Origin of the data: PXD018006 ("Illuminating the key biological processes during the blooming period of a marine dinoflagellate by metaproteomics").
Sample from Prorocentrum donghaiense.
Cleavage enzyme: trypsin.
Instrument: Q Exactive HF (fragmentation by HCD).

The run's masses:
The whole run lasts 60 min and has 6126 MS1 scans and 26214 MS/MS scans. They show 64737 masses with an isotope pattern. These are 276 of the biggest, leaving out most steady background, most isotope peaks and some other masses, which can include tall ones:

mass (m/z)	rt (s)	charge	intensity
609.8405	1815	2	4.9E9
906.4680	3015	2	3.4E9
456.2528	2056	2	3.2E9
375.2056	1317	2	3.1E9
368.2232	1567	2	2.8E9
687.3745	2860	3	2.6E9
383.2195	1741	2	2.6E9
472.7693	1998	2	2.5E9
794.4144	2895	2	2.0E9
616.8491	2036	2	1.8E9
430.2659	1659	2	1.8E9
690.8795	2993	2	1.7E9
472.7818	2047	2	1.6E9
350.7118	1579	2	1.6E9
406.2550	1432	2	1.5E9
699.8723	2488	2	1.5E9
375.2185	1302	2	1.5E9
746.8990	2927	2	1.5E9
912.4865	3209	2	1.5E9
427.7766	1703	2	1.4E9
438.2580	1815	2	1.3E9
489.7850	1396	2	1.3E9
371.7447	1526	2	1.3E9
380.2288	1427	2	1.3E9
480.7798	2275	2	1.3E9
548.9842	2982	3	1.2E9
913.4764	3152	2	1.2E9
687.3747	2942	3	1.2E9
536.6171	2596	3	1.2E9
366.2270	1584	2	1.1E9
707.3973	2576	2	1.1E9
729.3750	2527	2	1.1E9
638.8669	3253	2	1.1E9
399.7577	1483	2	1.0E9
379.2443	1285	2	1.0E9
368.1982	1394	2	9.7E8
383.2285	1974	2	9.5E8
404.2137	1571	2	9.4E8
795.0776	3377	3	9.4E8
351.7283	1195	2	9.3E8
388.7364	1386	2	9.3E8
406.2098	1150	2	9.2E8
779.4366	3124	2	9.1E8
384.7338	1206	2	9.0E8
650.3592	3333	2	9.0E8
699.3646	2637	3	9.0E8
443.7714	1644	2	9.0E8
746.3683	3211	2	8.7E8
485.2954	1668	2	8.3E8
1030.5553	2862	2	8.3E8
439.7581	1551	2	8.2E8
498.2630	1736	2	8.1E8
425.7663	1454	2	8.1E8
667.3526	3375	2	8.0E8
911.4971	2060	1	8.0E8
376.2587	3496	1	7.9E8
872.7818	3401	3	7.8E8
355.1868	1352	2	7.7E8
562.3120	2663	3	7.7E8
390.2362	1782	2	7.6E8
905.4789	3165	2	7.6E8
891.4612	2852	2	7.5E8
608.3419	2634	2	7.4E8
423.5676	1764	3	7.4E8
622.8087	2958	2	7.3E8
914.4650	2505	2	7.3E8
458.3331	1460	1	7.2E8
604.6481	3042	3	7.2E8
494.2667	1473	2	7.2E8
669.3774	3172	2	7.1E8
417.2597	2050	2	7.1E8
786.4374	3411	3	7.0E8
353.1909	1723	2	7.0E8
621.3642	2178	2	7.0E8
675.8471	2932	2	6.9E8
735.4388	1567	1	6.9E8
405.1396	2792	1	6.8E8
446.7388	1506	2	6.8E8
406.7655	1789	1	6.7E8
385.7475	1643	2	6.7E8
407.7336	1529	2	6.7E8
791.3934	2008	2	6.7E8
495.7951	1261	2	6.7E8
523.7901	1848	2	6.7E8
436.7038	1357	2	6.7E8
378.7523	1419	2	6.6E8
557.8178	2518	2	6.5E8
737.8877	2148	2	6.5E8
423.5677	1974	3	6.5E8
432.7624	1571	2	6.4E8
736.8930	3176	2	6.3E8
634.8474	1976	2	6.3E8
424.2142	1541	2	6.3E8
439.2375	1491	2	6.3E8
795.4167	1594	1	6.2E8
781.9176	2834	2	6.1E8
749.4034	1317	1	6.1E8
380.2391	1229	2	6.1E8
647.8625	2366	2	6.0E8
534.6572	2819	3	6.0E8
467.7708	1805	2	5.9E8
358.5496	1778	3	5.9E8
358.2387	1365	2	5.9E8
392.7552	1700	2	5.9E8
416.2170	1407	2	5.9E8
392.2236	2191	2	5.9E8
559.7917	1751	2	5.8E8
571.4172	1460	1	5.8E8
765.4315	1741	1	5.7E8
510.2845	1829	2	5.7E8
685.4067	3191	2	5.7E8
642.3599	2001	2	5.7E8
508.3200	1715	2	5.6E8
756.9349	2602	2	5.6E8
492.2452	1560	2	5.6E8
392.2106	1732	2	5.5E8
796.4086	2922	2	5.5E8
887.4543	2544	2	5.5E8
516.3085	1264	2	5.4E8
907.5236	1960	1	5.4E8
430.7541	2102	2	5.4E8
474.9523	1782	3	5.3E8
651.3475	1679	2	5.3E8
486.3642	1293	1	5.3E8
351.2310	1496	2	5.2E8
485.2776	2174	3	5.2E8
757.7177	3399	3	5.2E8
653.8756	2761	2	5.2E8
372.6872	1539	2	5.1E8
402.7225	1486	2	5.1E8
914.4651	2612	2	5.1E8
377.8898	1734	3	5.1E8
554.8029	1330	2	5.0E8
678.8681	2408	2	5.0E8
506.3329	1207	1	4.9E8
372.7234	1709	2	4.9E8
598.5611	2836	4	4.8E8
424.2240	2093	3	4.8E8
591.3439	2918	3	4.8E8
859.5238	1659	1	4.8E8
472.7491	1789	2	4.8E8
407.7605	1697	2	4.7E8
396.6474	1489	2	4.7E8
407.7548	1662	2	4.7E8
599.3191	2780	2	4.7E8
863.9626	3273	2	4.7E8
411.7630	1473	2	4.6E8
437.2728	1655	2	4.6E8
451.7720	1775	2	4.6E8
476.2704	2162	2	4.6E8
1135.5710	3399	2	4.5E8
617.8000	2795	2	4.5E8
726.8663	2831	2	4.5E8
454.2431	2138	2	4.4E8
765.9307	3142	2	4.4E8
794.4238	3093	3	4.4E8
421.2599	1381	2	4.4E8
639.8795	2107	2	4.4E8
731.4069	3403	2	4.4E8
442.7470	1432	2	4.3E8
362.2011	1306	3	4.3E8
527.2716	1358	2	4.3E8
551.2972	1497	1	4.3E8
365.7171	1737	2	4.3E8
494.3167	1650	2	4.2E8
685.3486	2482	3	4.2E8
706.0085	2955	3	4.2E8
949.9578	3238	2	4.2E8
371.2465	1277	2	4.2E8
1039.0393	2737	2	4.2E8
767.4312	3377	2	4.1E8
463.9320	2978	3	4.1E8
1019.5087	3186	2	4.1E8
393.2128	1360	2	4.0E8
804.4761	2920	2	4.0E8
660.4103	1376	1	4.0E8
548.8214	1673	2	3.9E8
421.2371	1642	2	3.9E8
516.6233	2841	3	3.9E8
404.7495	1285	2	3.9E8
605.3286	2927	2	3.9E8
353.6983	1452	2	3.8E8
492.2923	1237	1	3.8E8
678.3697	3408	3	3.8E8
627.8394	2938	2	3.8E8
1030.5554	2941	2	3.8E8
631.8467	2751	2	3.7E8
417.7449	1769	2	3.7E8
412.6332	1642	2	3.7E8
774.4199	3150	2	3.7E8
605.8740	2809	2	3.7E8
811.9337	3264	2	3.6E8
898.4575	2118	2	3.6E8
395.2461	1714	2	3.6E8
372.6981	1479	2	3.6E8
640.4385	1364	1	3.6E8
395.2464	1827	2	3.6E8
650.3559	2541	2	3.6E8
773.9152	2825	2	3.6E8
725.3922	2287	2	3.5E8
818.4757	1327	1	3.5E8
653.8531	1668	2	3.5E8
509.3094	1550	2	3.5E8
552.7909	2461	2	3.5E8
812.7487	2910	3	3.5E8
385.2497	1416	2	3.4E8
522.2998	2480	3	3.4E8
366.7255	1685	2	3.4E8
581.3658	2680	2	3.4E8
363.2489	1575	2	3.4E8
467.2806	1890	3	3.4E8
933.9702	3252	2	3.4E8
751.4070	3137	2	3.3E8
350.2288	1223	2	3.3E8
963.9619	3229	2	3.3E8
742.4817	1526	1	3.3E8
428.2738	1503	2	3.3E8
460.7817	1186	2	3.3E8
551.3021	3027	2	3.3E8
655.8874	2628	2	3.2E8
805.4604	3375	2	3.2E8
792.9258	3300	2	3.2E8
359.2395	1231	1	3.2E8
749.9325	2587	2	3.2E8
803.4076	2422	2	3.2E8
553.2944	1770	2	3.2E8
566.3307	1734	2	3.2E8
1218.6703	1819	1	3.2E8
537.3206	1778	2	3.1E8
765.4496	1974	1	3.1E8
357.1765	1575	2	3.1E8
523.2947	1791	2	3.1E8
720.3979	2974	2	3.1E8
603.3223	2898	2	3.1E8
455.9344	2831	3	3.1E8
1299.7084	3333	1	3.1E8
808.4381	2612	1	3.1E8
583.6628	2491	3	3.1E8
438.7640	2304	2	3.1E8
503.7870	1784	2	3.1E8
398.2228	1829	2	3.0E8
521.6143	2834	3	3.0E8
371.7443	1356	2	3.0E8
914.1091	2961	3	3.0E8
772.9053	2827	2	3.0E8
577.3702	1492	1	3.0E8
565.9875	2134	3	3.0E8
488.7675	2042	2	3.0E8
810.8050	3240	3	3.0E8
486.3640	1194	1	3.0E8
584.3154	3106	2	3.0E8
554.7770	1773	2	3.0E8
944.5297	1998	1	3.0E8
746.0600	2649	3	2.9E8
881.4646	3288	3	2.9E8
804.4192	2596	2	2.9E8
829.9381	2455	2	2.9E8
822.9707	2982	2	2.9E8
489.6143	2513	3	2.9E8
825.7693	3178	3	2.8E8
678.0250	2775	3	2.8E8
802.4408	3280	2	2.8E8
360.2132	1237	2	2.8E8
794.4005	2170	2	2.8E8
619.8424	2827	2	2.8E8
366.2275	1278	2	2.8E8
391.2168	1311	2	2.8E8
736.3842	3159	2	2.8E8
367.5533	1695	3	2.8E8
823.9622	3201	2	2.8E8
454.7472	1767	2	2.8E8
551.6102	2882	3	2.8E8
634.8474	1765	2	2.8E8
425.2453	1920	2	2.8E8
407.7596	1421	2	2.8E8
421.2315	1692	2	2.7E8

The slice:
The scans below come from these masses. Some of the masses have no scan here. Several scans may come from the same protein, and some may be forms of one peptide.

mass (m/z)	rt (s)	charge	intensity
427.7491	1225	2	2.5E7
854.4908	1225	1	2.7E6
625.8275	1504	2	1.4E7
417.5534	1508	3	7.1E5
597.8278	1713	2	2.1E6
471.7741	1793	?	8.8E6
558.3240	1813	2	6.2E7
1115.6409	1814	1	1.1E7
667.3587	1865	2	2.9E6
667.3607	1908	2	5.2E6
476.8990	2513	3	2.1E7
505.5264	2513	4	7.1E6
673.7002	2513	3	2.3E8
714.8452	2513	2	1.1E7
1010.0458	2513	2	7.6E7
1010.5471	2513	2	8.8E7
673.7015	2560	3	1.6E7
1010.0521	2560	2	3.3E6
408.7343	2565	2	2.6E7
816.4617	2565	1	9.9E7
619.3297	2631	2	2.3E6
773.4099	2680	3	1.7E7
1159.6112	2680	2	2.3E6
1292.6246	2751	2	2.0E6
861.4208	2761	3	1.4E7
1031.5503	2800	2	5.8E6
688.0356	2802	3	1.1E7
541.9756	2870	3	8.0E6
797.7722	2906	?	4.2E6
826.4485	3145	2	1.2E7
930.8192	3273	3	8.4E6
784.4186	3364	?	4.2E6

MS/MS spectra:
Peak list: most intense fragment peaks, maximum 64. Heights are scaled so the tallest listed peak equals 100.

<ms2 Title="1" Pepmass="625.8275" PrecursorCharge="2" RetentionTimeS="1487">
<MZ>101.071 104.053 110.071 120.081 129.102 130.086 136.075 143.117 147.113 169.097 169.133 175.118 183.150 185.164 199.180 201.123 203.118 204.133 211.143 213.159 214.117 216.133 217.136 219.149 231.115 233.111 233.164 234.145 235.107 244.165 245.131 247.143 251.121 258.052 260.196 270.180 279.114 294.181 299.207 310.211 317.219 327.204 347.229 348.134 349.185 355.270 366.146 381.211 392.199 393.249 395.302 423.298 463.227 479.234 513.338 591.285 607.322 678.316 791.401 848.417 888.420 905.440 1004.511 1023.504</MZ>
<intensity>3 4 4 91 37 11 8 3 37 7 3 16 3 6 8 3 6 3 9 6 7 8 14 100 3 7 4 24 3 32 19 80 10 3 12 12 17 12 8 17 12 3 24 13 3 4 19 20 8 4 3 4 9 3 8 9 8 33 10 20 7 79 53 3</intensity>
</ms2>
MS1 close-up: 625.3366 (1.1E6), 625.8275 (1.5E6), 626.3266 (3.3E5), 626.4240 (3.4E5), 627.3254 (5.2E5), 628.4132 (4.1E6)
Candidates:
- VFVGGLSQNSSR: 99%
Source protein: RRM domain-containing protein (PCOR1329_LOCUS65005, A0ABN9W8J5, Prorocentrum cordatum)
Peak annotations: immonium Q 101.071 | immonium F 120.081 | y1 175.118 | int. LS 201.123 | int. VGG 214.117 | a2 219.149 | b2 247.143 | int. VGGL 327.204 | y3 349.185 | y4 463.227 | y5 591.285 | y6 678.316 | y7 791.401 | y8 848.417 | y9-NH3 888.420 | y9 905.440 | y10 1004.511

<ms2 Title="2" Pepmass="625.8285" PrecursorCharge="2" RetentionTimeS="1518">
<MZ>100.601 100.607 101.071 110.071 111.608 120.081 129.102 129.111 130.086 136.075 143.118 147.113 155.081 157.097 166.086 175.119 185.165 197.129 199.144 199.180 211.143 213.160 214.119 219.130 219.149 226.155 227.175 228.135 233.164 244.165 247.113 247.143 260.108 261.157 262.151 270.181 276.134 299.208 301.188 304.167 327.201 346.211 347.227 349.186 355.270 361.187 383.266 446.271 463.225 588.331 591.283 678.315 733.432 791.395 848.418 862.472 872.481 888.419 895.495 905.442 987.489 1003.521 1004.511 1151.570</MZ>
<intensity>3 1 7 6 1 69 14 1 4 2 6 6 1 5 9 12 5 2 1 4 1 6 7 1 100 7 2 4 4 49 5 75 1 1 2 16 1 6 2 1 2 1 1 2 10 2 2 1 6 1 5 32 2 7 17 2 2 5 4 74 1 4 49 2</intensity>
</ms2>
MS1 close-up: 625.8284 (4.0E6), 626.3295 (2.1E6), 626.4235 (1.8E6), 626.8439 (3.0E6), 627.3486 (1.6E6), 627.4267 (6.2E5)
Same precursor as scan 1. Recurring here: that scan's y3, y4, y5, y6, y7, y8, y9 and y10.
Candidates:
- VFVGGLSQNSSR: 99%
Source protein: RRM domain-containing protein (PCOR1329_LOCUS65005, A0ABN9W8J5, Prorocentrum cordatum)
Peak annotations: immonium Q 101.071 | immonium F 120.081 | int. VG-CO 129.102 | immonium R 129.111 | int. VG 157.097 | y1 175.119 | int. VGG 214.119 | a2 219.149 | int. GGL 228.135 | b2 247.143 | y2 262.151 | int. FVG 304.167 | int. VGGL 327.201 | b3 346.211 | y3 349.186 | int. FVGG 361.187 | y4 463.225 | y5 591.283 | y6 678.315 | y7 791.395 | y8 848.418 | y9-NH3 888.419 | y9 905.442 | y10-NH3 987.489 | y10 1004.511 | y11 1151.570

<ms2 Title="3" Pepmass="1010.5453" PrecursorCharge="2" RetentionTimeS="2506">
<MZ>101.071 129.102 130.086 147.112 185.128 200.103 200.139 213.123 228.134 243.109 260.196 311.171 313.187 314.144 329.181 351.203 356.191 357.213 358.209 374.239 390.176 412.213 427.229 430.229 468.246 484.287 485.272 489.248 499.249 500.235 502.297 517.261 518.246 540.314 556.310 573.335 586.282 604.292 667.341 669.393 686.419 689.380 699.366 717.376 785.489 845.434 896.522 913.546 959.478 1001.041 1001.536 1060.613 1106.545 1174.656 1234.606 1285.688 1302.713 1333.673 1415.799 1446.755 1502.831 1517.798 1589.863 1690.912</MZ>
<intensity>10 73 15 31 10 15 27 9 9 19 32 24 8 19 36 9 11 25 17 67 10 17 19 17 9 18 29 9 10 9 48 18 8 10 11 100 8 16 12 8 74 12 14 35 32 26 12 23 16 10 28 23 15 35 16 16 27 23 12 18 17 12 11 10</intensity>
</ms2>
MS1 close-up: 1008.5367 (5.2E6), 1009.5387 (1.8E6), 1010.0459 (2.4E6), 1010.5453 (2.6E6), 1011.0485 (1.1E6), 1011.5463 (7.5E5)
Candidates:
- KAETSSLQNFQVLAQNLK isolated at M+1: 98%
Source protein: Uncharacterized protein (PCOR1329_LOCUS34591, A0ABN9T1S1, Prorocentrum cordatum)
Peak annotations: immonium Q 101.071 | y1-H2O 129.102 | y1-NH3 130.086 | y1 147.112 | int. LA 185.128 | int. AQ 200.103 | b2 200.139 | int. QV 228.134 | int. QN 243.109 | y2 260.196 | b3-H2O 311.171 | int. LAQ 313.187 | int. AQN 314.144 | b3 329.181 | int. LQN 356.191 | y3-NH3 357.213 | y3 374.239 | int. QNF 390.176 | int. LAQN 427.229 | b4 430.229 | y4-H2O 484.287 | y4-NH3 485.272 | int. NFQV 489.248 | b5-H2O 499.249 | b5-NH3 500.235 | y4 502.297 | b5 517.261 | y5-NH3 556.310 | y5 573.335 | b6-H2O 586.282 | b6 604.292 | b12²⁺ 667.341 | y6-NH3 669.393 | y6 686.419 | a7 689.380 | b7-H2O 699.366 | b7 717.376 | y7 785.489 | b8 845.434 | y8-NH3 896.522 | y8 913.546 | b9 959.478 | prec-H2O²⁺ 1001.041 | prec-NH3²⁺ 1001.536 | y9 1060.613 | b10 1106.545 | y10 1174.656 | b11 1234.606 | y11-NH3 1285.688 | y11 1302.713 | b12 1333.673 | y12 1415.799 | b13 1446.755 | y13 1502.831 | b14 1517.798 | y14 1589.863 | y15 1690.912

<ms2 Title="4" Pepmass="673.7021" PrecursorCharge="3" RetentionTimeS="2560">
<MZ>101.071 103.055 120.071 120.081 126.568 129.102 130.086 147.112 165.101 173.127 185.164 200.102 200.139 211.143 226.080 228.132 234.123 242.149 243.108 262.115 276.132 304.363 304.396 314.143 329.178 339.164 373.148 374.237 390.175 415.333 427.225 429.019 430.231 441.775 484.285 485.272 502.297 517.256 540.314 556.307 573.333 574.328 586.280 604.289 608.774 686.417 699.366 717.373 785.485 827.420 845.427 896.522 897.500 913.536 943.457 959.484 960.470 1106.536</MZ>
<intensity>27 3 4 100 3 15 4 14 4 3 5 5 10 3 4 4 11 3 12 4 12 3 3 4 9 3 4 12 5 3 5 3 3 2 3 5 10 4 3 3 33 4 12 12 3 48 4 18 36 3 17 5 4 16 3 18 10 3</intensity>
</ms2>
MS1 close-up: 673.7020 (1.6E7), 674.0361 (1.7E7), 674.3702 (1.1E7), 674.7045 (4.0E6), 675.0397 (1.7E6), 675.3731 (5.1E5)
Candidates:
- KAETSSLQNFQVLAQNLK: 99%
Source protein: Uncharacterized protein (PCOR1329_LOCUS34591, A0ABN9T1S1, Prorocentrum cordatum)
Peak annotations: immonium Q 101.071 | immonium F 120.081 | y1-H2O 129.102 | y1-NH3 130.086 | y1 147.112 | int. AQ 200.102 | b2 200.139 | int. QV 228.132 | int. NF-CO 234.123 | int. LQ 242.149 | int. QN 243.108 | int. NF 262.115 | int. FQ 276.132 | int. AQN 314.143 | b3 329.178 | y3 374.237 | int. QNF 390.175 | int. LAQN 427.225 | b4 430.231 | y4-H2O 484.285 | y4-NH3 485.272 | y4 502.297 | b5 517.256 | y5-NH3 556.307 | y5 573.333 | b6-H2O 586.280 | b6 604.289 | y6 686.417 | b7-H2O 699.366 | b7 717.373 | y7 785.485 | b8-H2O 827.420 | b8 845.427 | y8-NH3 896.522 | y8 913.536 | b9 959.484 | b10 1106.536

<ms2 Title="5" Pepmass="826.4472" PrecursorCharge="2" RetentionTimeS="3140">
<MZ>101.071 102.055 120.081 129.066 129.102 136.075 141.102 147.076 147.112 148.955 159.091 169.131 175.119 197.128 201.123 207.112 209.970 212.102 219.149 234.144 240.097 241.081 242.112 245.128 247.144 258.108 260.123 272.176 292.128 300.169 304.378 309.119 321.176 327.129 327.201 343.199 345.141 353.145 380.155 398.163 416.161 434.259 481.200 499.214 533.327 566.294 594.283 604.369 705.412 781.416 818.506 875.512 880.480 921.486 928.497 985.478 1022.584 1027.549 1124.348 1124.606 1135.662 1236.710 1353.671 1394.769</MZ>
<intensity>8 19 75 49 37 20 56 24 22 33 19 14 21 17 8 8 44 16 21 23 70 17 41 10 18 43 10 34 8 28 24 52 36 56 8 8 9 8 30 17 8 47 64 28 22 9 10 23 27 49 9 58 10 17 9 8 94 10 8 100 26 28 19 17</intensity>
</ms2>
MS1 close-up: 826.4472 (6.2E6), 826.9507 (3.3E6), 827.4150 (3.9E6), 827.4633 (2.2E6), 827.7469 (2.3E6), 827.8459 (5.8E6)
Candidates:
- EQSATIFGLTAVLSSK: 99%
Source protein: GB1/RHD3-type G domain-containing protein (PCOR1329_LOCUS35906, A0ABN9T6H2, Prorocentrum cordatum)
Peak annotations: immonium Q 101.071 | a1 102.055 | immonium F 120.081 | y1-H2O 129.102 | y1 147.112 | int. LS 201.123 | y2 234.144 | b2-H2O 240.097 | b2-NH3 241.081 | int. SAT-H2O 242.112 | b2 258.108 | int. SAT 260.123 | y3 321.176 | b3-H2O 327.129 | int. GLTA 343.199 | b3 345.141 | b4-H2O 398.163 | y4 434.259 | b5-H2O 499.214 | y5 533.327 | y6 604.369 | y7 705.412 | y9 875.512 | y10 1022.584 | y11 1135.662 | y12 1236.710 | y14 1394.769

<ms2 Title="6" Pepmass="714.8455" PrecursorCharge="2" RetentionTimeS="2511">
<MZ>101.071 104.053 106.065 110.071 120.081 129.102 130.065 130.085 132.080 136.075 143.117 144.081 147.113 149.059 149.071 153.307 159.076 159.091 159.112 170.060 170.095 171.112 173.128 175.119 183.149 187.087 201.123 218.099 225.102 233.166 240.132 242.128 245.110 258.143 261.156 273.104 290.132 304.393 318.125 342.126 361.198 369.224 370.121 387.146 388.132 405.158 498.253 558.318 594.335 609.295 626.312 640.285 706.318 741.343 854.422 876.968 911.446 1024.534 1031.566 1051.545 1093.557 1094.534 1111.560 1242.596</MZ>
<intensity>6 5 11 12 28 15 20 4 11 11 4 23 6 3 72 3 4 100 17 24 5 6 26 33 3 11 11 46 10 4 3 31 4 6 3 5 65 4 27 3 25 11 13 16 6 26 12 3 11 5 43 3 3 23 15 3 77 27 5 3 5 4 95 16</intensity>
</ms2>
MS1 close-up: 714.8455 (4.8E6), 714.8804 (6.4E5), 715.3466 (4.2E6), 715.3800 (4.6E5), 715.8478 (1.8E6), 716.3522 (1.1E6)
Candidates:
- WMSLGLDQHWR: 99%
Source protein: Ubiquinone biosynthesis methyltransferase COQ5 (PCOR1329_LOCUS46334, A0ABN9U949, Prorocentrum cordatum)
Peak annotations: immonium Q 101.071 | immonium M 104.053 | immonium H 110.071 | int. LG-CO 143.117 | immonium W 159.091 | int. LG 171.112 | int. SL-CO 173.128 | y1 175.119 | int. SL 201.123 | int. SLG-H2O 240.132 | int. SLG 258.143 | a2 290.132 | b2 318.125 | y2 361.198 | b3-H2O 387.146 | b3 405.158 | y3 498.253 | y4-NH3 609.295 | y4 626.312 | y5 741.343 | y6 854.422 | y7 911.446 | y8 1024.534 | y9-H2O 1093.557 | y9-NH3 1094.534 | y9 1111.560 | y10 1242.596

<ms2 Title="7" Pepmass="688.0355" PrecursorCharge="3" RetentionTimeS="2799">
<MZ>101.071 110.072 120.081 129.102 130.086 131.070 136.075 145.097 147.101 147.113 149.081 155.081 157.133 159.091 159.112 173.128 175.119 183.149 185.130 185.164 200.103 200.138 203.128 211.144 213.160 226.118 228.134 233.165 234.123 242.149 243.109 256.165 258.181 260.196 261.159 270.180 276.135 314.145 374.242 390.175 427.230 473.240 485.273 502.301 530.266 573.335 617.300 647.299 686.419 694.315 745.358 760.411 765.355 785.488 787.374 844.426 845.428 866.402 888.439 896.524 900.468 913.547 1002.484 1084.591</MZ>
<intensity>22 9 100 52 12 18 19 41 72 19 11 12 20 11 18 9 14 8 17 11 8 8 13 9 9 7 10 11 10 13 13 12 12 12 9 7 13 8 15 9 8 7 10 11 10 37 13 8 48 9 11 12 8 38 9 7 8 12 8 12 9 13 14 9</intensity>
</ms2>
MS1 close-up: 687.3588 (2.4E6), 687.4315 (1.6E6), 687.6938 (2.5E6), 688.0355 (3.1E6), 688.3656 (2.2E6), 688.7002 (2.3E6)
Candidates:
- K[+43.0058]AETSSLQNFQVLAQNLK: 40%
- [+43.0058]-KAETSSLQNFQVLAQNLK: 40%
- other: 20%
The peaks do not settle the modification site.
Source protein: Uncharacterized protein (PCOR1329_LOCUS34591, A0ABN9T1S1, Prorocentrum cordatum), if the peptide is right
Peak annotations for the leading candidate: immonium Q 101.071 | immonium F 120.081 | y1-H2O 129.102 | y1-NH3 130.086 | y1 147.113 | b2-NH3 226.118 | y2 260.196 | int. AQN 314.145 | y3 374.242 | int. QNF 390.175 | int. LAQN 427.230 | b4 473.240 | y4-NH3 485.273 | y4 502.301 | y5 573.335 | b6 647.299 | y6 686.419 | y7 785.488 | b8 888.439 | y8-NH3 896.524 | y8 913.547 | b9 1002.484

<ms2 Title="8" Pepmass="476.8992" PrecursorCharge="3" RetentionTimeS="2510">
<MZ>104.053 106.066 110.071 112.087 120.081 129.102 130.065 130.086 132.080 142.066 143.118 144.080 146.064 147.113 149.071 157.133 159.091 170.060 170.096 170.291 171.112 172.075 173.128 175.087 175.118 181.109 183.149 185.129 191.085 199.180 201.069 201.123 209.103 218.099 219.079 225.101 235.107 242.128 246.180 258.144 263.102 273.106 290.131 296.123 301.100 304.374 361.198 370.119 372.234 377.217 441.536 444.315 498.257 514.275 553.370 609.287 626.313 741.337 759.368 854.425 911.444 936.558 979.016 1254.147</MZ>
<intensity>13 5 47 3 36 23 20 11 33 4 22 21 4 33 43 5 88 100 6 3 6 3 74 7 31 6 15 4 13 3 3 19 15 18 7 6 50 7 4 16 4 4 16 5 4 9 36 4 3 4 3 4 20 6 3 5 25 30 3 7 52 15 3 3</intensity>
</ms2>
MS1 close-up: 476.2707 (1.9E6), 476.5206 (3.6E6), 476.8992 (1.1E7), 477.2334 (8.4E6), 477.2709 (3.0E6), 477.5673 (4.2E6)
The same neutral mass as scan 6, in a different charge state and at about the same time. The peaks in common include that scan's y1, y2, y3, y4, y5, y6 and y7.
Candidates:
- WMSLGLDQHWR: 99%
Source protein: Ubiquinone biosynthesis methyltransferase COQ5 (PCOR1329_LOCUS46334, A0ABN9U949, Prorocentrum cordatum)
Peak annotations: immonium M 104.053 | immonium H 110.071 | immonium R-NH3 112.087 | immonium W 159.091 | y1 175.118 | int. SLG 258.144 | a2 290.131 | y2 361.198 | y3 498.257 | y4-NH3 609.287 | y4 626.313 | y5 741.337 | y6 854.425 | y7 911.444

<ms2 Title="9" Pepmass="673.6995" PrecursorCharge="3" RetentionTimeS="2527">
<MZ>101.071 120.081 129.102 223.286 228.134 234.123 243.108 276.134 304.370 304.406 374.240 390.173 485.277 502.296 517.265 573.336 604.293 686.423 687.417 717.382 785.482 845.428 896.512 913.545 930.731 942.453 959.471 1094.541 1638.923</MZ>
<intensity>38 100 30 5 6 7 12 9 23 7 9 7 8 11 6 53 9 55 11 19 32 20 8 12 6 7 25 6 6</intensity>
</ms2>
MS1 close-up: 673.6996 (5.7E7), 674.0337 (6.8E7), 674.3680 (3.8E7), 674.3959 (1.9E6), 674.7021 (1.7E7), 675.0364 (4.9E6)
Same precursor as scan 4. Recurring here: that scan's b8, b9, y3, y4, y5, y6, y7 and y8.
Candidates:
- KAETSSLQNFQVLAQNLK: 99%
Source protein: Uncharacterized protein (PCOR1329_LOCUS34591, A0ABN9T1S1, Prorocentrum cordatum)
Peak annotations: immonium Q 101.071 | immonium F 120.081 | y1-H2O 129.102 | int. QV 228.134 | int. QN 243.108 | int. FQ 276.134 | y3 374.240 | y4-NH3 485.277 | y4 502.296 | b5 517.265 | y5 573.336 | b6 604.293 | y6 686.423 | b7 717.382 | y7 785.482 | b8 845.428 | y8-NH3 896.512 | y8 913.545 | b9-NH3 942.453 | b9 959.471

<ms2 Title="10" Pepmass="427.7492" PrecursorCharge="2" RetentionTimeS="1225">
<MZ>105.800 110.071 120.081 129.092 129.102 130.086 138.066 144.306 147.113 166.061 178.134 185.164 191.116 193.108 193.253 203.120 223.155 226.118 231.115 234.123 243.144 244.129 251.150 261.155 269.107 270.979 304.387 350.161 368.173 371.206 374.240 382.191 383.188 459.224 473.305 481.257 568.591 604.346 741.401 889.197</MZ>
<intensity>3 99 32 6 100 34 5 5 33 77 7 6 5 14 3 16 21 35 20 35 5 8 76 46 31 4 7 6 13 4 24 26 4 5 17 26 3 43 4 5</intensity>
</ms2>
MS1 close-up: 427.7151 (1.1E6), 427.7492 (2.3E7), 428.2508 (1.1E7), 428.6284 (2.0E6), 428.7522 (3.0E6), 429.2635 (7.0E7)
Candidates:
- IHMVLNK: 99%
Source protein: Calmodulin (PCOR1329_LOCUS58087, A0ABN9VKB1, Prorocentrum cordatum)
Peak annotations: immonium H 110.071 | y1-H2O 129.102 | y1-NH3 130.086 | y1 147.113 | int. MV-CO 203.120 | a2 223.155 | int. MV 231.115 | y2-H2O 243.144 | y2-NH3 244.129 | b2 251.150 | y2 261.155 | int. HM 269.107 | int. HMV 368.173 | y6²⁺ 371.206 | y3 374.240 | b3 382.191 | y4 473.305 | b4 481.257 | y5 604.346 | y6 741.401

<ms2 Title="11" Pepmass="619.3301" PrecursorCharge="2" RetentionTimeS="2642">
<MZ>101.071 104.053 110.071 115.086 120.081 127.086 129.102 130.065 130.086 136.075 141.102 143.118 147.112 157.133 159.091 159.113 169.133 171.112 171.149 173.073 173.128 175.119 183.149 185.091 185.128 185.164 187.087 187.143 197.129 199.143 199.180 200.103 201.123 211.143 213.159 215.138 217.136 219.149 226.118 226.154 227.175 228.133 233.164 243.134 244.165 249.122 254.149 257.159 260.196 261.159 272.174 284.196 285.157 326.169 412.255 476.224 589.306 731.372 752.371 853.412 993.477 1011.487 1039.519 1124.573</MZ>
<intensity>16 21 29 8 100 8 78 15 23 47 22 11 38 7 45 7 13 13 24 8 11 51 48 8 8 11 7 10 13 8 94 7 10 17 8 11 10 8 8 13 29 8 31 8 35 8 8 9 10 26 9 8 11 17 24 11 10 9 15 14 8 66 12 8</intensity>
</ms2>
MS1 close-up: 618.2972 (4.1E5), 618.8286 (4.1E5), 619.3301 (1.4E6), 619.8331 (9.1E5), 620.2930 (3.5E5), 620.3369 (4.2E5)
Candidates:
- LLGTTYLWDR: 99%
Source protein: Peptidase M16C associated domain-containing protein (PCOR1329_LOCUS52407, A0ABN9UWP6, Prorocentrum cordatum)
Peak annotations: immonium Y 136.075 | immonium W 159.091 | y1 175.119 | a2 199.180 | b2 227.175 | b3 284.196 | y3 476.224 | y4 589.306 | y5 752.371 | y6 853.412 | y8-H2O 993.477 | y8 1011.487 | y9 1124.573

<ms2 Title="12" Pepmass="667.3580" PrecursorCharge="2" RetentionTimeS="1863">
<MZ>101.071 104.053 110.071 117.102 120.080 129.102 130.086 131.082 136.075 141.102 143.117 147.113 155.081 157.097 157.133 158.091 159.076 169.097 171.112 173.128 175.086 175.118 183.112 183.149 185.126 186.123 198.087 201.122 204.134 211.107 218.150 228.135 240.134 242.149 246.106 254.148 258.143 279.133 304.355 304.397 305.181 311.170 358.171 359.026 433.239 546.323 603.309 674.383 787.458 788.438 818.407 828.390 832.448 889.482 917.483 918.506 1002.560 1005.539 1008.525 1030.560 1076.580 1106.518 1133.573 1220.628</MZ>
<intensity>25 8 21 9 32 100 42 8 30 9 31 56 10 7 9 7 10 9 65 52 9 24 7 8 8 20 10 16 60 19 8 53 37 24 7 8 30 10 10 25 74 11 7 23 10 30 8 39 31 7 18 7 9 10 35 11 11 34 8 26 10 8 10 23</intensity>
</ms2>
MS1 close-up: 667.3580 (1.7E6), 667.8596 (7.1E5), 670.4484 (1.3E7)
Candidates:
- IGSASMLQLQSAK: 99%
Source protein: Uncharacterized protein (PCOR1329_LOCUS34591, A0ABN9T1S1, Prorocentrum cordatum)
Peak annotations: immonium Q 101.071 | immonium M 104.053 | y1-H2O 129.102 | y1-NH3 130.086 | int. SA-CO 131.082 | a2 143.117 | y1 147.113 | int. SA 159.076 | b2 171.112 | y2-NH3 201.122 | y2 218.150 | b3-H2O 240.134 | int. LQ 242.149 | int. SAS 246.106 | b3 258.143 | y3 305.181 | b4-H2O 311.170 | y4 433.239 | y5 546.323 | y6 674.383 | y8 918.506 | y9 1005.539 | y10 1076.580 | y12 1220.628

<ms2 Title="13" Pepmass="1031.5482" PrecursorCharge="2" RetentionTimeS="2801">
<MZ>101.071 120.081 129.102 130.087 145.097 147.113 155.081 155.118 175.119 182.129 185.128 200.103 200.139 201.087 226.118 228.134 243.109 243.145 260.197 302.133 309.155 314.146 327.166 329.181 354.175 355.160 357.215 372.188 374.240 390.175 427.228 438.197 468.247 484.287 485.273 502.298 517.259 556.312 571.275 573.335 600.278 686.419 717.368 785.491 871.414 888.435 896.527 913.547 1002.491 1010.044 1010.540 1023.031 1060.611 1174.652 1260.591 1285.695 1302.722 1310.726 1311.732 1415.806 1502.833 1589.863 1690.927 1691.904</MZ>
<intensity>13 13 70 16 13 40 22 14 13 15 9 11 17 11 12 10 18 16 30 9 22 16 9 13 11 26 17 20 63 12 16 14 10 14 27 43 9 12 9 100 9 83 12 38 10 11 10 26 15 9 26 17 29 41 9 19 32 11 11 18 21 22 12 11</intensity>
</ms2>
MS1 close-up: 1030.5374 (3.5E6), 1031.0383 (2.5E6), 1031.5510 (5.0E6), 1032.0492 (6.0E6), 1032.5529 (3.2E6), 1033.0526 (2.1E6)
Against scan 4, the neutral mass is about 43.00 Da heavier. Shared peaks include scan 4's y1, y3, y4, y5, y6, y7 and y8. Moved by the same mass: scan 4's b8 to 888.435, b9 to 1002.491.
Candidates:
- [+43.0058]-KAETSSLQNFQVLAQNLK: 80%
- K[+43.0058]AETSSLQNFQVLAQNLK: 10%
The peaks do not settle the modification site.
Source protein: Uncharacterized protein (PCOR1329_LOCUS34591, A0ABN9T1S1, Prorocentrum cordatum)
Peak annotations for the leading candidate: immonium Q 101.071 | immonium F 120.081 | y1-H2O 129.102 | y1-NH3 130.087 | y1 147.113 | int. LA 185.128 | int. AQ 200.103 | int. QV-CO 200.139 | int. AE 201.087 | b2-NH3 226.118 | int. QV 228.134 | int. QN 243.109 | b2 243.145 | y2 260.197 | int. AET 302.133 | int. AQN 314.146 | int. SLQ 329.181 | b3-H2O 354.175 | b3-NH3 355.160 | y3-NH3 357.215 | b3 372.188 | y3 374.240 | int. QNF 390.175 | int. LAQN 427.228 | y4-H2O 484.287 | y4-NH3 485.273 | y4 502.298 | y5-NH3 556.312 | y5 573.335 | y6 686.419 | y7 785.491 | b8-NH3 871.414 | b8 888.435 | y8-NH3 896.527 | y8 913.547 | b9 1002.491 | prec-NH3²⁺ 1023.031 | y9 1060.611 | y10 1174.652 | b11-NH3 1260.591 | y11-NH3 1285.695 | y11 1302.722 | y12 1415.806 | y13 1502.833 | y14 1589.863

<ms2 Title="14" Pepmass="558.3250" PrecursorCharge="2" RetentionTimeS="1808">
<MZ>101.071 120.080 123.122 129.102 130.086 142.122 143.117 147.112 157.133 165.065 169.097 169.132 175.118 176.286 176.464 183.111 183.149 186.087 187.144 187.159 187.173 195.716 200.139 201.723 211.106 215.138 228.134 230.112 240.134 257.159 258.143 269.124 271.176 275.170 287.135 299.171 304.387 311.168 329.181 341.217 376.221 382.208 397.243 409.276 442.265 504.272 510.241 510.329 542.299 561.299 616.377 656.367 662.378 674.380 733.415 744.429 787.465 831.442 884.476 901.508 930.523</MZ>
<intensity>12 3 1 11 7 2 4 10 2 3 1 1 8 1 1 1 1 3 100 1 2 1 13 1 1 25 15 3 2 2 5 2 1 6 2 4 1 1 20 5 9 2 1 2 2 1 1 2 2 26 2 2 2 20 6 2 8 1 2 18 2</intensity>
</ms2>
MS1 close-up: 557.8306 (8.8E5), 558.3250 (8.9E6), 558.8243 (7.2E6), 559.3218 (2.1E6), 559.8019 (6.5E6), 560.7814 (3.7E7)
Candidates:
- TLNLLGQTQK: 99%
Source protein: Uncharacterized protein (PCOR1329_LOCUS2325, A0ABN9PEX8, Prorocentrum cordatum)
Peak annotations: immonium Q 101.071 | y1-H2O 129.102 | y1-NH3 130.086 | y1 147.112 | int. GQ 186.087 | a2 187.144 | int. LN-CO 200.139 | b2 215.138 | int. LN 228.134 | int. QT 230.112 | y2-H2O 257.159 | y2-NH3 258.143 | int. GQT-H2O 269.124 | y2 275.170 | int. GQT 287.135 | int. LGQ 299.171 | b3-H2O 311.168 | b3 329.181 | int. LNL 341.217 | y3 376.221 | b4 442.265 | y4 504.272 | y5 561.299 | y6-H2O 656.367 | y6 674.380 | y7 787.465 | y8-NH3 884.476 | y8 901.508

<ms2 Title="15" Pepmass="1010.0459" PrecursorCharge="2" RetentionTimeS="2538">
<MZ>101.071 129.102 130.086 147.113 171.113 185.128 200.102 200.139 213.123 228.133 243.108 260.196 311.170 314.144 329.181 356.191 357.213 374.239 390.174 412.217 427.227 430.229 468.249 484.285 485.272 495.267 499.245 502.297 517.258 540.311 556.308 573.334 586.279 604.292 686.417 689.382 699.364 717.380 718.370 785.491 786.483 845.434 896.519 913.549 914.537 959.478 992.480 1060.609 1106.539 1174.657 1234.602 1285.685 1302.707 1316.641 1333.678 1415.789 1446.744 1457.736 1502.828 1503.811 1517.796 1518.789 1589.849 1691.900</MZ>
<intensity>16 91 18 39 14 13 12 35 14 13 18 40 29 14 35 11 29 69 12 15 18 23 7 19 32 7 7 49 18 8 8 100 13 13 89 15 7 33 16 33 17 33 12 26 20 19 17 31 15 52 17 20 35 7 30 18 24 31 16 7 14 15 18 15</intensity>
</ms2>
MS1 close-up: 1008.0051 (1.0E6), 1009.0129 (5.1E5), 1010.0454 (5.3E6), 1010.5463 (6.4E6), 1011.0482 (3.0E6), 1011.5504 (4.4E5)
The same neutral mass as scan 9, in a different charge state and at about the same time. The peaks in common include that scan's b8, b9, y3, y4, y5, y6, y7 and y8.
Candidates:
- KAETSSLQNFQVLAQNLK: 99%
Source protein: Uncharacterized protein (PCOR1329_LOCUS34591, A0ABN9T1S1, Prorocentrum cordatum)
Peak annotations: immonium Q 101.071 | y1-H2O 129.102 | y1-NH3 130.086 | y1 147.113 | int. LA 185.128 | int. AQ 200.102 | b2 200.139 | int. QV 228.133 | int. QN 243.108 | y2 260.196 | b3-H2O 311.170 | int. AQN 314.144 | b3 329.181 | int. LQN 356.191 | y3-NH3 357.213 | y3 374.239 | int. QNF 390.174 | b4-H2O 412.217 | int. LAQN 427.227 | b4 430.229 | y4-H2O 484.285 | y4-NH3 485.272 | b5-H2O 499.245 | y4 502.297 | b5 517.258 | y5-NH3 556.308 | y5 573.334 | b6-H2O 586.279 | b6 604.292 | y6 686.417 | a7 689.382 | b7-H2O 699.364 | b7 717.380 | y7 785.491 | b8 845.434 | y8-NH3 896.519 | y8 913.549 | b9 959.478 | y9 1060.609 | b10 1106.539 | y10 1174.657 | b11 1234.602 | y11-NH3 1285.685 | y11 1302.707 | b12-NH3 1316.641 | b12 1333.678 | y12 1415.789 | b13 1446.744 | y13 1502.828 | b14 1517.796 | b14 13C 1518.789 | y14 1589.849

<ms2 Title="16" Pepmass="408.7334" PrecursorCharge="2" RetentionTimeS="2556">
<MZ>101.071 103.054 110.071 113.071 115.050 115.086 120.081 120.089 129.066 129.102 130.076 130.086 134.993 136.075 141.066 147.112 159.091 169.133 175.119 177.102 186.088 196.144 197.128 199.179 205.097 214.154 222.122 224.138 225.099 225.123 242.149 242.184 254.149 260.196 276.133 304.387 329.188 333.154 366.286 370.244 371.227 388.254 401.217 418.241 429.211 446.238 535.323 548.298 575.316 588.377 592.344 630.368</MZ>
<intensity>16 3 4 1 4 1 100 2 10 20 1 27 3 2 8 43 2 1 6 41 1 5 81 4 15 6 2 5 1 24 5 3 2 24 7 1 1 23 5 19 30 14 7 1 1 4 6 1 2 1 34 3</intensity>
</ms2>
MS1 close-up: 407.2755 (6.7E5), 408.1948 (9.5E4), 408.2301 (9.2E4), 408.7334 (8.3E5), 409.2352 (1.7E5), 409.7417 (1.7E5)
Candidates:
- [-17.0265]-QLGFQIK: 98%
Source protein: Uncharacterized protein (PCOR1329_LOCUS34591, A0ABN9T1S1, Prorocentrum cordatum)
Peak annotations: immonium Q 101.071 | immonium F 120.081 | y1-H2O 129.102 | y1-NH3 130.086 | y1 147.112 | int. GF-CO 177.102 | a2 197.128 | int. GF 205.097 | int. QI-CO 214.154 | b2 225.123 | int. QI 242.149 | y2-H2O 242.184 | a3 254.149 | y2 260.196 | int. FQ 276.133 | int. GFQ 333.154 | y3-H2O 370.244 | y3-NH3 371.227 | y3 388.254 | a4 401.217 | b4 429.211 | int. LGFQ 446.238 | y4 535.323 | y5-NH3 575.316 | y5 592.344

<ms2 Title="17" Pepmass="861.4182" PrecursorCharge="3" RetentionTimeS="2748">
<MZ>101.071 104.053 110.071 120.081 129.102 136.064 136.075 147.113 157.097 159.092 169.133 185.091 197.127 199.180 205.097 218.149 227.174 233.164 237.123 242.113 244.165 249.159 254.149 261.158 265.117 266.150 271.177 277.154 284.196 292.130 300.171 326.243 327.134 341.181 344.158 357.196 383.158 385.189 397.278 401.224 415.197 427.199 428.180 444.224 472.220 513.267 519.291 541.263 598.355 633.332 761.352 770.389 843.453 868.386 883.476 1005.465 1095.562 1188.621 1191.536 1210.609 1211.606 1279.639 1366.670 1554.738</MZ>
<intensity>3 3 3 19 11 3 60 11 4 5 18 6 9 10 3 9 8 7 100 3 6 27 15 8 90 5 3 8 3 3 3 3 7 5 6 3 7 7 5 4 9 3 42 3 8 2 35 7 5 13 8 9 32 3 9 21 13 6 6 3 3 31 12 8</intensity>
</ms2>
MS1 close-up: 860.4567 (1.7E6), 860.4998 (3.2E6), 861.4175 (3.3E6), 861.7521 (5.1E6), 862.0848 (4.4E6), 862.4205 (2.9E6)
Candidates:
- TYYIFGSPVGMSPSPDIHNPGFAK: 99%
Source protein: phosphopyruvate hydratase (PCOR1329_LOCUS51639, A0ABN9UTW9, Prorocentrum cordatum)
Peak annotations: immonium M 104.053 | immonium H 110.071 | immonium F 120.081 | y1-H2O 129.102 | immonium Y 136.075 | y1 147.113 | int. VG 157.097 | int. PV-CO 169.133 | int. SP 185.091 | int. PV 197.127 | int. FG 205.097 | y2 218.149 | int. IF-CO 233.164 | a2 237.123 | int. GSP 242.113 | int. YI-CO 249.159 | int. PVG 254.149 | int. IF 261.158 | b2 265.117 | int. YI 277.154 | int. FGS 292.130 | int. YY 327.134 | int. GSPV 341.181 | int. PVGM 385.189 | b3 428.180 | int. PVGMS 472.220 | a4 513.267 | y5 519.291 | b4 541.263 | y6 633.332 | y7 770.389 | y8 883.476 | y10 1095.562 | y12 1279.639 | y13 1366.670 | y15 1554.738

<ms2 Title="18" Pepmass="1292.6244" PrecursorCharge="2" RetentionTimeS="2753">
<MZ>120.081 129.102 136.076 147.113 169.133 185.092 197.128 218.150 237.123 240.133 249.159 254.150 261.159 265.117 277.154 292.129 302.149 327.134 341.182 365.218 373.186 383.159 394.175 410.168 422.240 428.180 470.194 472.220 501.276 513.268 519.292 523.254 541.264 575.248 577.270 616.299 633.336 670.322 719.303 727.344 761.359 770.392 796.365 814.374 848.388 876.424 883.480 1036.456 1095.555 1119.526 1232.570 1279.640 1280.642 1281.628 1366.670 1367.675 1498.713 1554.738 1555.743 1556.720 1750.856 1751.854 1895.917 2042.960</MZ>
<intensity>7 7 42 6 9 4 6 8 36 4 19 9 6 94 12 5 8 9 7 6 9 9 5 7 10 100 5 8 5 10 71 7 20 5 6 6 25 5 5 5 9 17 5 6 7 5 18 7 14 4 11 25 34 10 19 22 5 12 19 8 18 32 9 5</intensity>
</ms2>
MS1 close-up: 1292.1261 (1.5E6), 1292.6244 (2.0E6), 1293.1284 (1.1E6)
Candidates:
- TYYIFGSPVGMSPSPDIHNPGFAK isolated at M+2: 99%
Source protein: phosphopyruvate hydratase (PCOR1329_LOCUS51639, A0ABN9UTW9, Prorocentrum cordatum)
Peak annotations: immonium F 120.081 | y1-H2O 129.102 | immonium Y 136.076 | y1 147.113 | int. PV-CO 169.133 | int. SP 185.092 | int. PV 197.128 | y2 218.150 | a2 237.123 | int. YI-CO 249.159 | int. PVG 254.150 | int. IF 261.159 | b2 265.117 | int. YI 277.154 | int. FGS 292.129 | int. PGF 302.149 | int. YY 327.134 | int. GSPV 341.182 | y3 365.218 | int. PGFA 373.186 | b3-H2O 410.168 | y4 422.240 | b3 428.180 | int. PVGMS 472.220 | a4 513.268 | y5 519.292 | b4-H2O 523.254 | b4 541.264 | int. PDIHN 577.270 | y6 633.336 | b5-H2O 670.322 | b6-H2O 727.344 | y7 770.392 | b7-H2O 814.374 | y8 883.480 | y10 1095.555 | y12 1279.640 | y12 13C 1280.642 | y13 1366.670 | y13 13C 1367.675 | y15 1554.738 | y15 13C 1555.743 | y17 1750.856 | y17 13C 1751.854

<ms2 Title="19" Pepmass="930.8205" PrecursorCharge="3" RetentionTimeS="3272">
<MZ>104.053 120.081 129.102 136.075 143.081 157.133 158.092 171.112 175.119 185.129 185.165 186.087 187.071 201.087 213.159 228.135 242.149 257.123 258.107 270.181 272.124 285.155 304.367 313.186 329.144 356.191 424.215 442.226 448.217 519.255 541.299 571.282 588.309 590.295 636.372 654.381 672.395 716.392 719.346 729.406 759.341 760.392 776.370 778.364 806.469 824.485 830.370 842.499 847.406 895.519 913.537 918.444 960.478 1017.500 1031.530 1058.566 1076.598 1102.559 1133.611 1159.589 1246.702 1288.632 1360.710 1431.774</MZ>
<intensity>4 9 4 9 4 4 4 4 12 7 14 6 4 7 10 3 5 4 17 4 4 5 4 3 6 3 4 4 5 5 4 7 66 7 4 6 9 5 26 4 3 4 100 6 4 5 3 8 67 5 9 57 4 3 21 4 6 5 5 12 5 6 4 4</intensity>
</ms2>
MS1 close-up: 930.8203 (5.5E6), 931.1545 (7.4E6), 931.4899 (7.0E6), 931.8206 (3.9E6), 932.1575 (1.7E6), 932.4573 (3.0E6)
Candidates:
- LVGSTTLGLAYGLNAAEGALAAGMPSSAAR: 99%
Source protein: Uncharacterized protein (PCOR1329_LOCUS10283, A0ABN9QGZ7, Prorocentrum cordatum)
Peak annotations: immonium M 104.053 | immonium Y 136.075 | int. AA 143.081 | int. LA-CO 157.133 | y1-NH3 158.092 | int. LG 171.112 | y1 175.119 | int. LA 185.129 | a2 185.165 | int. NA 186.087 | int. EG 187.071 | int. AE 201.087 | b2 213.159 | int. LN 228.135 | int. GLA 242.149 | int. NAA 257.123 | int. AEG 258.107 | b3 270.181 | int. AAE 272.124 | int. GLN 285.155 | int. GALA 313.186 | int. AAEG 329.144 | int. GLNA 356.191 | int. YGLN 448.217 | b6-H2O 541.299 | y6-NH3 571.282 | y6 588.309 | b7-H2O 654.381 | b7 672.395 | y7 719.346 | b8 729.406 | y8-NH3 759.341 | y8 776.370 | b9-H2O 824.485 | y9-NH3 830.370 | b9 842.499 | y9 847.406 | b10-H2O 895.519 | b10 913.537 | y10 918.444 | y11 1031.530 | b11 1076.598 | y12 1102.559 | b12 1133.611 | y13 1159.589 | b13 1246.702 | y14 1288.632 | b15 1431.774

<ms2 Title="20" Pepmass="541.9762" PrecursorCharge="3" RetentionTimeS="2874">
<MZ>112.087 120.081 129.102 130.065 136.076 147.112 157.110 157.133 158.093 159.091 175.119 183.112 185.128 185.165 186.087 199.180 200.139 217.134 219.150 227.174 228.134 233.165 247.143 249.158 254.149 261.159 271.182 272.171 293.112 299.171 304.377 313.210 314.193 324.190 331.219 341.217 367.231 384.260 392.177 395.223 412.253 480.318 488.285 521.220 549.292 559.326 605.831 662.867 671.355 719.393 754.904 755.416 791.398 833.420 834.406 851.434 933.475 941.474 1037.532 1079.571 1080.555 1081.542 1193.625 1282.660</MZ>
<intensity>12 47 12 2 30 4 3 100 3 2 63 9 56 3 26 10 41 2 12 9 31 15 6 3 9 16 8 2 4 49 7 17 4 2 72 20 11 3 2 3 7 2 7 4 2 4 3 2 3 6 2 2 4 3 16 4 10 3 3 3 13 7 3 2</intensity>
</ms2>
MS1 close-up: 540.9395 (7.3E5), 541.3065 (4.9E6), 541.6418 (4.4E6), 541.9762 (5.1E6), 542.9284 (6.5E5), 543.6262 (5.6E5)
Candidates:
- LANLLFVYELDRR isolated at M+2: 99%
Source protein: Protochlorophyllide reductase (PCOR1329_LOCUS80413, A0ABN9XXZ1, Prorocentrum cordatum)
Peak annotations: immonium R-NH3 112.087 | immonium F 120.081 | immonium Y 136.076 | y1-H2O 157.110 | a2 157.133 | y1-NH3 158.093 | y1 175.119 | b2 185.128 | int. AN 186.087 | int. LL-CO 199.180 | int. NL-CO 200.139 | int. FV-CO 219.150 | int. LL 227.174 | int. NL 228.134 | int. LF-CO 233.165 | int. FV 247.143 | int. LF 261.159 | int. YE 293.112 | b3 299.171 | y2-H2O 313.210 | y2-NH3 314.193 | y2 331.219 | int. NLL 341.217 | a4 384.260 | int. VYE 392.177 | b4-NH3 395.223 | b4 412.253 | int. NLLF 488.285 | int. YELD 521.220 | y8²⁺ 549.292 | y4 559.326 | y9²⁺ 605.831 | y11²⁺ 719.393 | y12²⁺ 754.904 | y6-H2O 833.420 | y6-NH3 834.406 | y6 851.434 | y7-NH3 933.475 | y8-H2O 1079.571 | y8-NH3 1080.555 | y9-NH3 1193.625

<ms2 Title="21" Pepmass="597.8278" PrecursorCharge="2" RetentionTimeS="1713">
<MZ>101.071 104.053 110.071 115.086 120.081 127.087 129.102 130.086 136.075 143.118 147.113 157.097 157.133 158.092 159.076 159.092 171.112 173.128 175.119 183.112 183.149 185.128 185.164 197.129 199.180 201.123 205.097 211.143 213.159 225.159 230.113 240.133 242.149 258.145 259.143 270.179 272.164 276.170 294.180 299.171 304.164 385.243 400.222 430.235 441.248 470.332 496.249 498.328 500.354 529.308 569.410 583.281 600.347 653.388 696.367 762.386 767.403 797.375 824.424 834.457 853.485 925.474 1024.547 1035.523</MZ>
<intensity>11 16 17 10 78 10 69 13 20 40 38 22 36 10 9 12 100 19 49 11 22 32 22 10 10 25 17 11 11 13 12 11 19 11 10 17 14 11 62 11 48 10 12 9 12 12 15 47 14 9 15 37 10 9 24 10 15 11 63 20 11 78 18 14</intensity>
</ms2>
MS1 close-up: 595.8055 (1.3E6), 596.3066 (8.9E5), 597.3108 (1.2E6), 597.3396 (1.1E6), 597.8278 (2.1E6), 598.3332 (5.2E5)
Candidates:
- VAVTGALSYTGR: 99%
Source protein: NAD-dependent epimerase/dehydratase domain-containing protein (PCOR1329_LOCUS82275, A0ABN9Y3S4, Prorocentrum cordatum)
Peak annotations: immonium Y 136.075 | a2 143.118 | y1-NH3 158.092 | b2 171.112 | y1 175.119 | int. TGA 230.113 | int. VTG-H2O 240.133 | int. GAL 242.149 | int. VTG 258.145 | b3 270.179 | y4 496.249 | y5 583.281 | y6 696.367 | y7 767.403 | y8 824.424 | y9 925.474 | y10 1024.547

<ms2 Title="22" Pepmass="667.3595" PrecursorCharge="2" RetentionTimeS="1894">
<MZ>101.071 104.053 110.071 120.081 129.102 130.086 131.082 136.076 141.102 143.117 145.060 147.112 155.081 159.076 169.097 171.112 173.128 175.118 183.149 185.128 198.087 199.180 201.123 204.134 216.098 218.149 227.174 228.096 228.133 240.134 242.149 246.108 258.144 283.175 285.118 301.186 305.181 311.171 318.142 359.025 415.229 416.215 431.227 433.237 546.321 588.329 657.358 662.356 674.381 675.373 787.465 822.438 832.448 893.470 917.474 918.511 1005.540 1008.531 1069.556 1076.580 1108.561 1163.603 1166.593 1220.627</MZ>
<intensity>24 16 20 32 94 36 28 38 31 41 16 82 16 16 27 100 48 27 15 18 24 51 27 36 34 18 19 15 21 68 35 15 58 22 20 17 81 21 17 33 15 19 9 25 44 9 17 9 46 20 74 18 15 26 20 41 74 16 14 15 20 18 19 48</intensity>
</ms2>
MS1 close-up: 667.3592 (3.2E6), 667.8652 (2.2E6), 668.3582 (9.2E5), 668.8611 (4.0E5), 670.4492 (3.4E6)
The same precursor as scan 12. The peaks in common include that scan's y3, y4, y5, y6, y8, y9, y10 and y12.
Candidates:
- IGSASMLQLQSAK: 99%
Source protein: Uncharacterized protein (PCOR1329_LOCUS34591, A0ABN9T1S1, Prorocentrum cordatum)
Peak annotations: immonium Q 101.071 | immonium M 104.053 | y1-H2O 129.102 | y1-NH3 130.086 | int. SA-CO 131.082 | a2 143.117 | int. GS 145.060 | y1 147.112 | int. SA 159.076 | b2 171.112 | int. QS-H2O 198.087 | y2-NH3 201.123 | int. QS 216.098 | y2 218.149 | int. SAS-H2O 228.096 | b3-H2O 240.134 | int. LQ 242.149 | int. SAS 246.108 | b3 258.144 | y3 305.181 | b4-H2O 311.171 | y4-H2O 415.229 | b5 416.215 | y4 433.237 | y5 546.321 | y6-NH3 657.358 | y6 674.381 | y7 787.465 | y8 918.511 | y9 1005.540 | y10 1076.580 | y11 1163.603 | y12 1220.627

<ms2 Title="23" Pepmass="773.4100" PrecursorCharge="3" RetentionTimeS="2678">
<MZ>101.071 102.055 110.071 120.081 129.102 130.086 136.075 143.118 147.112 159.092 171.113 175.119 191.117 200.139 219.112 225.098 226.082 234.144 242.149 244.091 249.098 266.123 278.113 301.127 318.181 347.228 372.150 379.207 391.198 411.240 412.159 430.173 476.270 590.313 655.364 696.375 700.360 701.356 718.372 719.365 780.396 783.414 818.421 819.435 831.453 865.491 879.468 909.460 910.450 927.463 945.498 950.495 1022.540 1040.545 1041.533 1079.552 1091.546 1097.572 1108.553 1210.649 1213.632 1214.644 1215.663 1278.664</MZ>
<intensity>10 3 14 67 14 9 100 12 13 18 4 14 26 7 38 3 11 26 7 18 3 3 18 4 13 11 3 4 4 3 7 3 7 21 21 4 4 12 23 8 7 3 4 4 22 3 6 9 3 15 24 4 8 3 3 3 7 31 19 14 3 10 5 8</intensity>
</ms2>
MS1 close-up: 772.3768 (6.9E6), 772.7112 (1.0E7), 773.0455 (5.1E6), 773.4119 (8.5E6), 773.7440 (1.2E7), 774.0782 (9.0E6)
Candidates:
- FAVLQHSGSIGIYNLQNELSK: 99%
Source protein: COPA/B second beta-propeller domain-containing protein (PCOR1329_LOCUS65758, A0ABN9WBC1, Prorocentrum cordatum)
Peak annotations: immonium Q 101.071 | immonium E 102.055 | immonium H 110.071 | immonium F 120.081 | y1-H2O 129.102 | y1-NH3 130.086 | immonium Y 136.075 | int. AV-CO 143.118 | y1 147.112 | int. AV 171.113 | a2 191.117 | b2 219.112 | int. HS 225.098 | int. NE-H2O 226.082 | y2 234.144 | int. LQ 242.149 | int. NE 244.091 | int. QH 266.123 | int. YN 278.113 | b3 318.181 | y3 347.228 | int. QNE 372.150 | int. LQH 379.207 | int. IYN 391.198 | y4 476.270 | y5 590.313 | b6 696.375 | y6-H2O 700.360 | y6 718.372 | b7 783.414 | y7 831.453 | b9-H2O 909.460 | b9 927.463 | y8 945.498 | b10-H2O 1022.540 | b10 1040.545 | b11-H2O 1079.552 | b11 1097.572 | y9 1108.553 | b12 1210.649 | y11 1278.664

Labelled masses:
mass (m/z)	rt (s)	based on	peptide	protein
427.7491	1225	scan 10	IHMVLNK	Calmodulin (A0ABN9VKB1)
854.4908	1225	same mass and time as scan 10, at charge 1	IHMVLNK	Calmodulin (A0ABN9VKB1)
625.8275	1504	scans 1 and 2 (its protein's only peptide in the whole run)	VFVGGLSQNSSR	RRM domain-containing protein (A0ABN9W8J5) (rests on one peptide)
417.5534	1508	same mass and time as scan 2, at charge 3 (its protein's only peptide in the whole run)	VFVGGLSQNSSR	RRM domain-containing protein (A0ABN9W8J5) (rests on one peptide)
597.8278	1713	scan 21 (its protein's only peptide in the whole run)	VAVTGALSYTGR	NAD-dependent epimerase/dehydratase domain-containing protein (A0ABN9Y3S4) (rests on one peptide)
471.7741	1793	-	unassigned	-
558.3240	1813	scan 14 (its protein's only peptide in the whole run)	TLNLLGQTQK	Uncharacterized protein (A0ABN9PEX8) (rests on one peptide)
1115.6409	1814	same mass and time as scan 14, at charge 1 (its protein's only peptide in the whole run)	TLNLLGQTQK	Uncharacterized protein (A0ABN9PEX8) (rests on one peptide)
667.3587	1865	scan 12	IGSASMLQLQSAK	Uncharacterized protein (A0ABN9T1S1)
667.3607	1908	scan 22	IGSASMLQLQSAK	Uncharacterized protein (A0ABN9T1S1)
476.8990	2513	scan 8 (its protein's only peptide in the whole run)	WMSLGLDQHWR	Ubiquinone biosynthesis methyltransferase COQ5 (A0ABN9U949) (rests on one peptide)
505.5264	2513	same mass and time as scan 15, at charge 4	KAETSSLQNFQVLAQNLK	Uncharacterized protein (A0ABN9T1S1)
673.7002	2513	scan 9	KAETSSLQNFQVLAQNLK	Uncharacterized protein (A0ABN9T1S1)
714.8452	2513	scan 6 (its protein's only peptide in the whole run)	WMSLGLDQHWR	Ubiquinone biosynthesis methyltransferase COQ5 (A0ABN9U949) (rests on one peptide)
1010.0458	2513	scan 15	KAETSSLQNFQVLAQNLK	Uncharacterized protein (A0ABN9T1S1)
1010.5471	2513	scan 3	KAETSSLQNFQVLAQNLK isolated at M+1	Uncharacterized protein (A0ABN9T1S1)
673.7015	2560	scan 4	KAETSSLQNFQVLAQNLK	Uncharacterized protein (A0ABN9T1S1)
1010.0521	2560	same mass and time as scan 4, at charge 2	KAETSSLQNFQVLAQNLK	Uncharacterized protein (A0ABN9T1S1)
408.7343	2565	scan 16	[-17.0265]-QLGFQIK	Uncharacterized protein (A0ABN9T1S1)
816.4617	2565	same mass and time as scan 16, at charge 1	[-17.0265]-QLGFQIK	Uncharacterized protein (A0ABN9T1S1)
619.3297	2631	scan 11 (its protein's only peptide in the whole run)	LLGTTYLWDR	Peptidase M16C associated domain-containing protein (A0ABN9UWP6) (rests on one peptide)
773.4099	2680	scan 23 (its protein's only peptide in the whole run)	FAVLQHSGSIGIYNLQNELSK	COPA/B second beta-propeller domain-containing protein (A0ABN9WBC1) (rests on one peptide)
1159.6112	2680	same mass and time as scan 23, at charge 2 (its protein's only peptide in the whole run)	FAVLQHSGSIGIYNLQNELSK	COPA/B second beta-propeller domain-containing protein (A0ABN9WBC1) (rests on one peptide)
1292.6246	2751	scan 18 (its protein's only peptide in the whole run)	TYYIFGSPVGMSPSPDIHNPGFAK isolated at M+2	phosphopyruvate hydratase (A0ABN9UTW9) (rests on one peptide)
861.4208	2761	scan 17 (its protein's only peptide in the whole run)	TYYIFGSPVGMSPSPDIHNPGFAK	phosphopyruvate hydratase (A0ABN9UTW9) (rests on one peptide)
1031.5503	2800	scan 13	[+43.0058]-KAETSSLQNFQVLAQNLK (site uncertain)	Uncharacterized protein (A0ABN9T1S1)
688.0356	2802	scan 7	K[+43.0058]AETSSLQNFQVLAQNLK (only a guess)	Uncharacterized protein (A0ABN9T1S1), if the peptide is right
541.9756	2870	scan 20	LANLLFVYELDRR isolated at M+2	Protochlorophyllide reductase (A0ABN9XXZ1)
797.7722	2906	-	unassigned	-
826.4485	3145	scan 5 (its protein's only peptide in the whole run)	EQSATIFGLTAVLSSK	GB1/RHD3-type G domain-containing protein (A0ABN9T6H2) (rests on one peptide)
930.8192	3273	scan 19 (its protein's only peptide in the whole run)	LVGSTTLGLAYGLNAAEGALAAGMPSSAAR	Uncharacterized protein (A0ABN9QGZ7) (rests on one peptide)
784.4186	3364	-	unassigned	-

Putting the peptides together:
- Scans 3, 4, 9, 12, 13, 15, 16 and 22: 3 peptides of Uncharacterized protein (PCOR1329_LOCUS34591, A0ABN9T1S1, Prorocentrum cordatum). These scans cover residues 61-67, 150-162 and 245-262 of its 340 residues. Scan 7 may belong here too.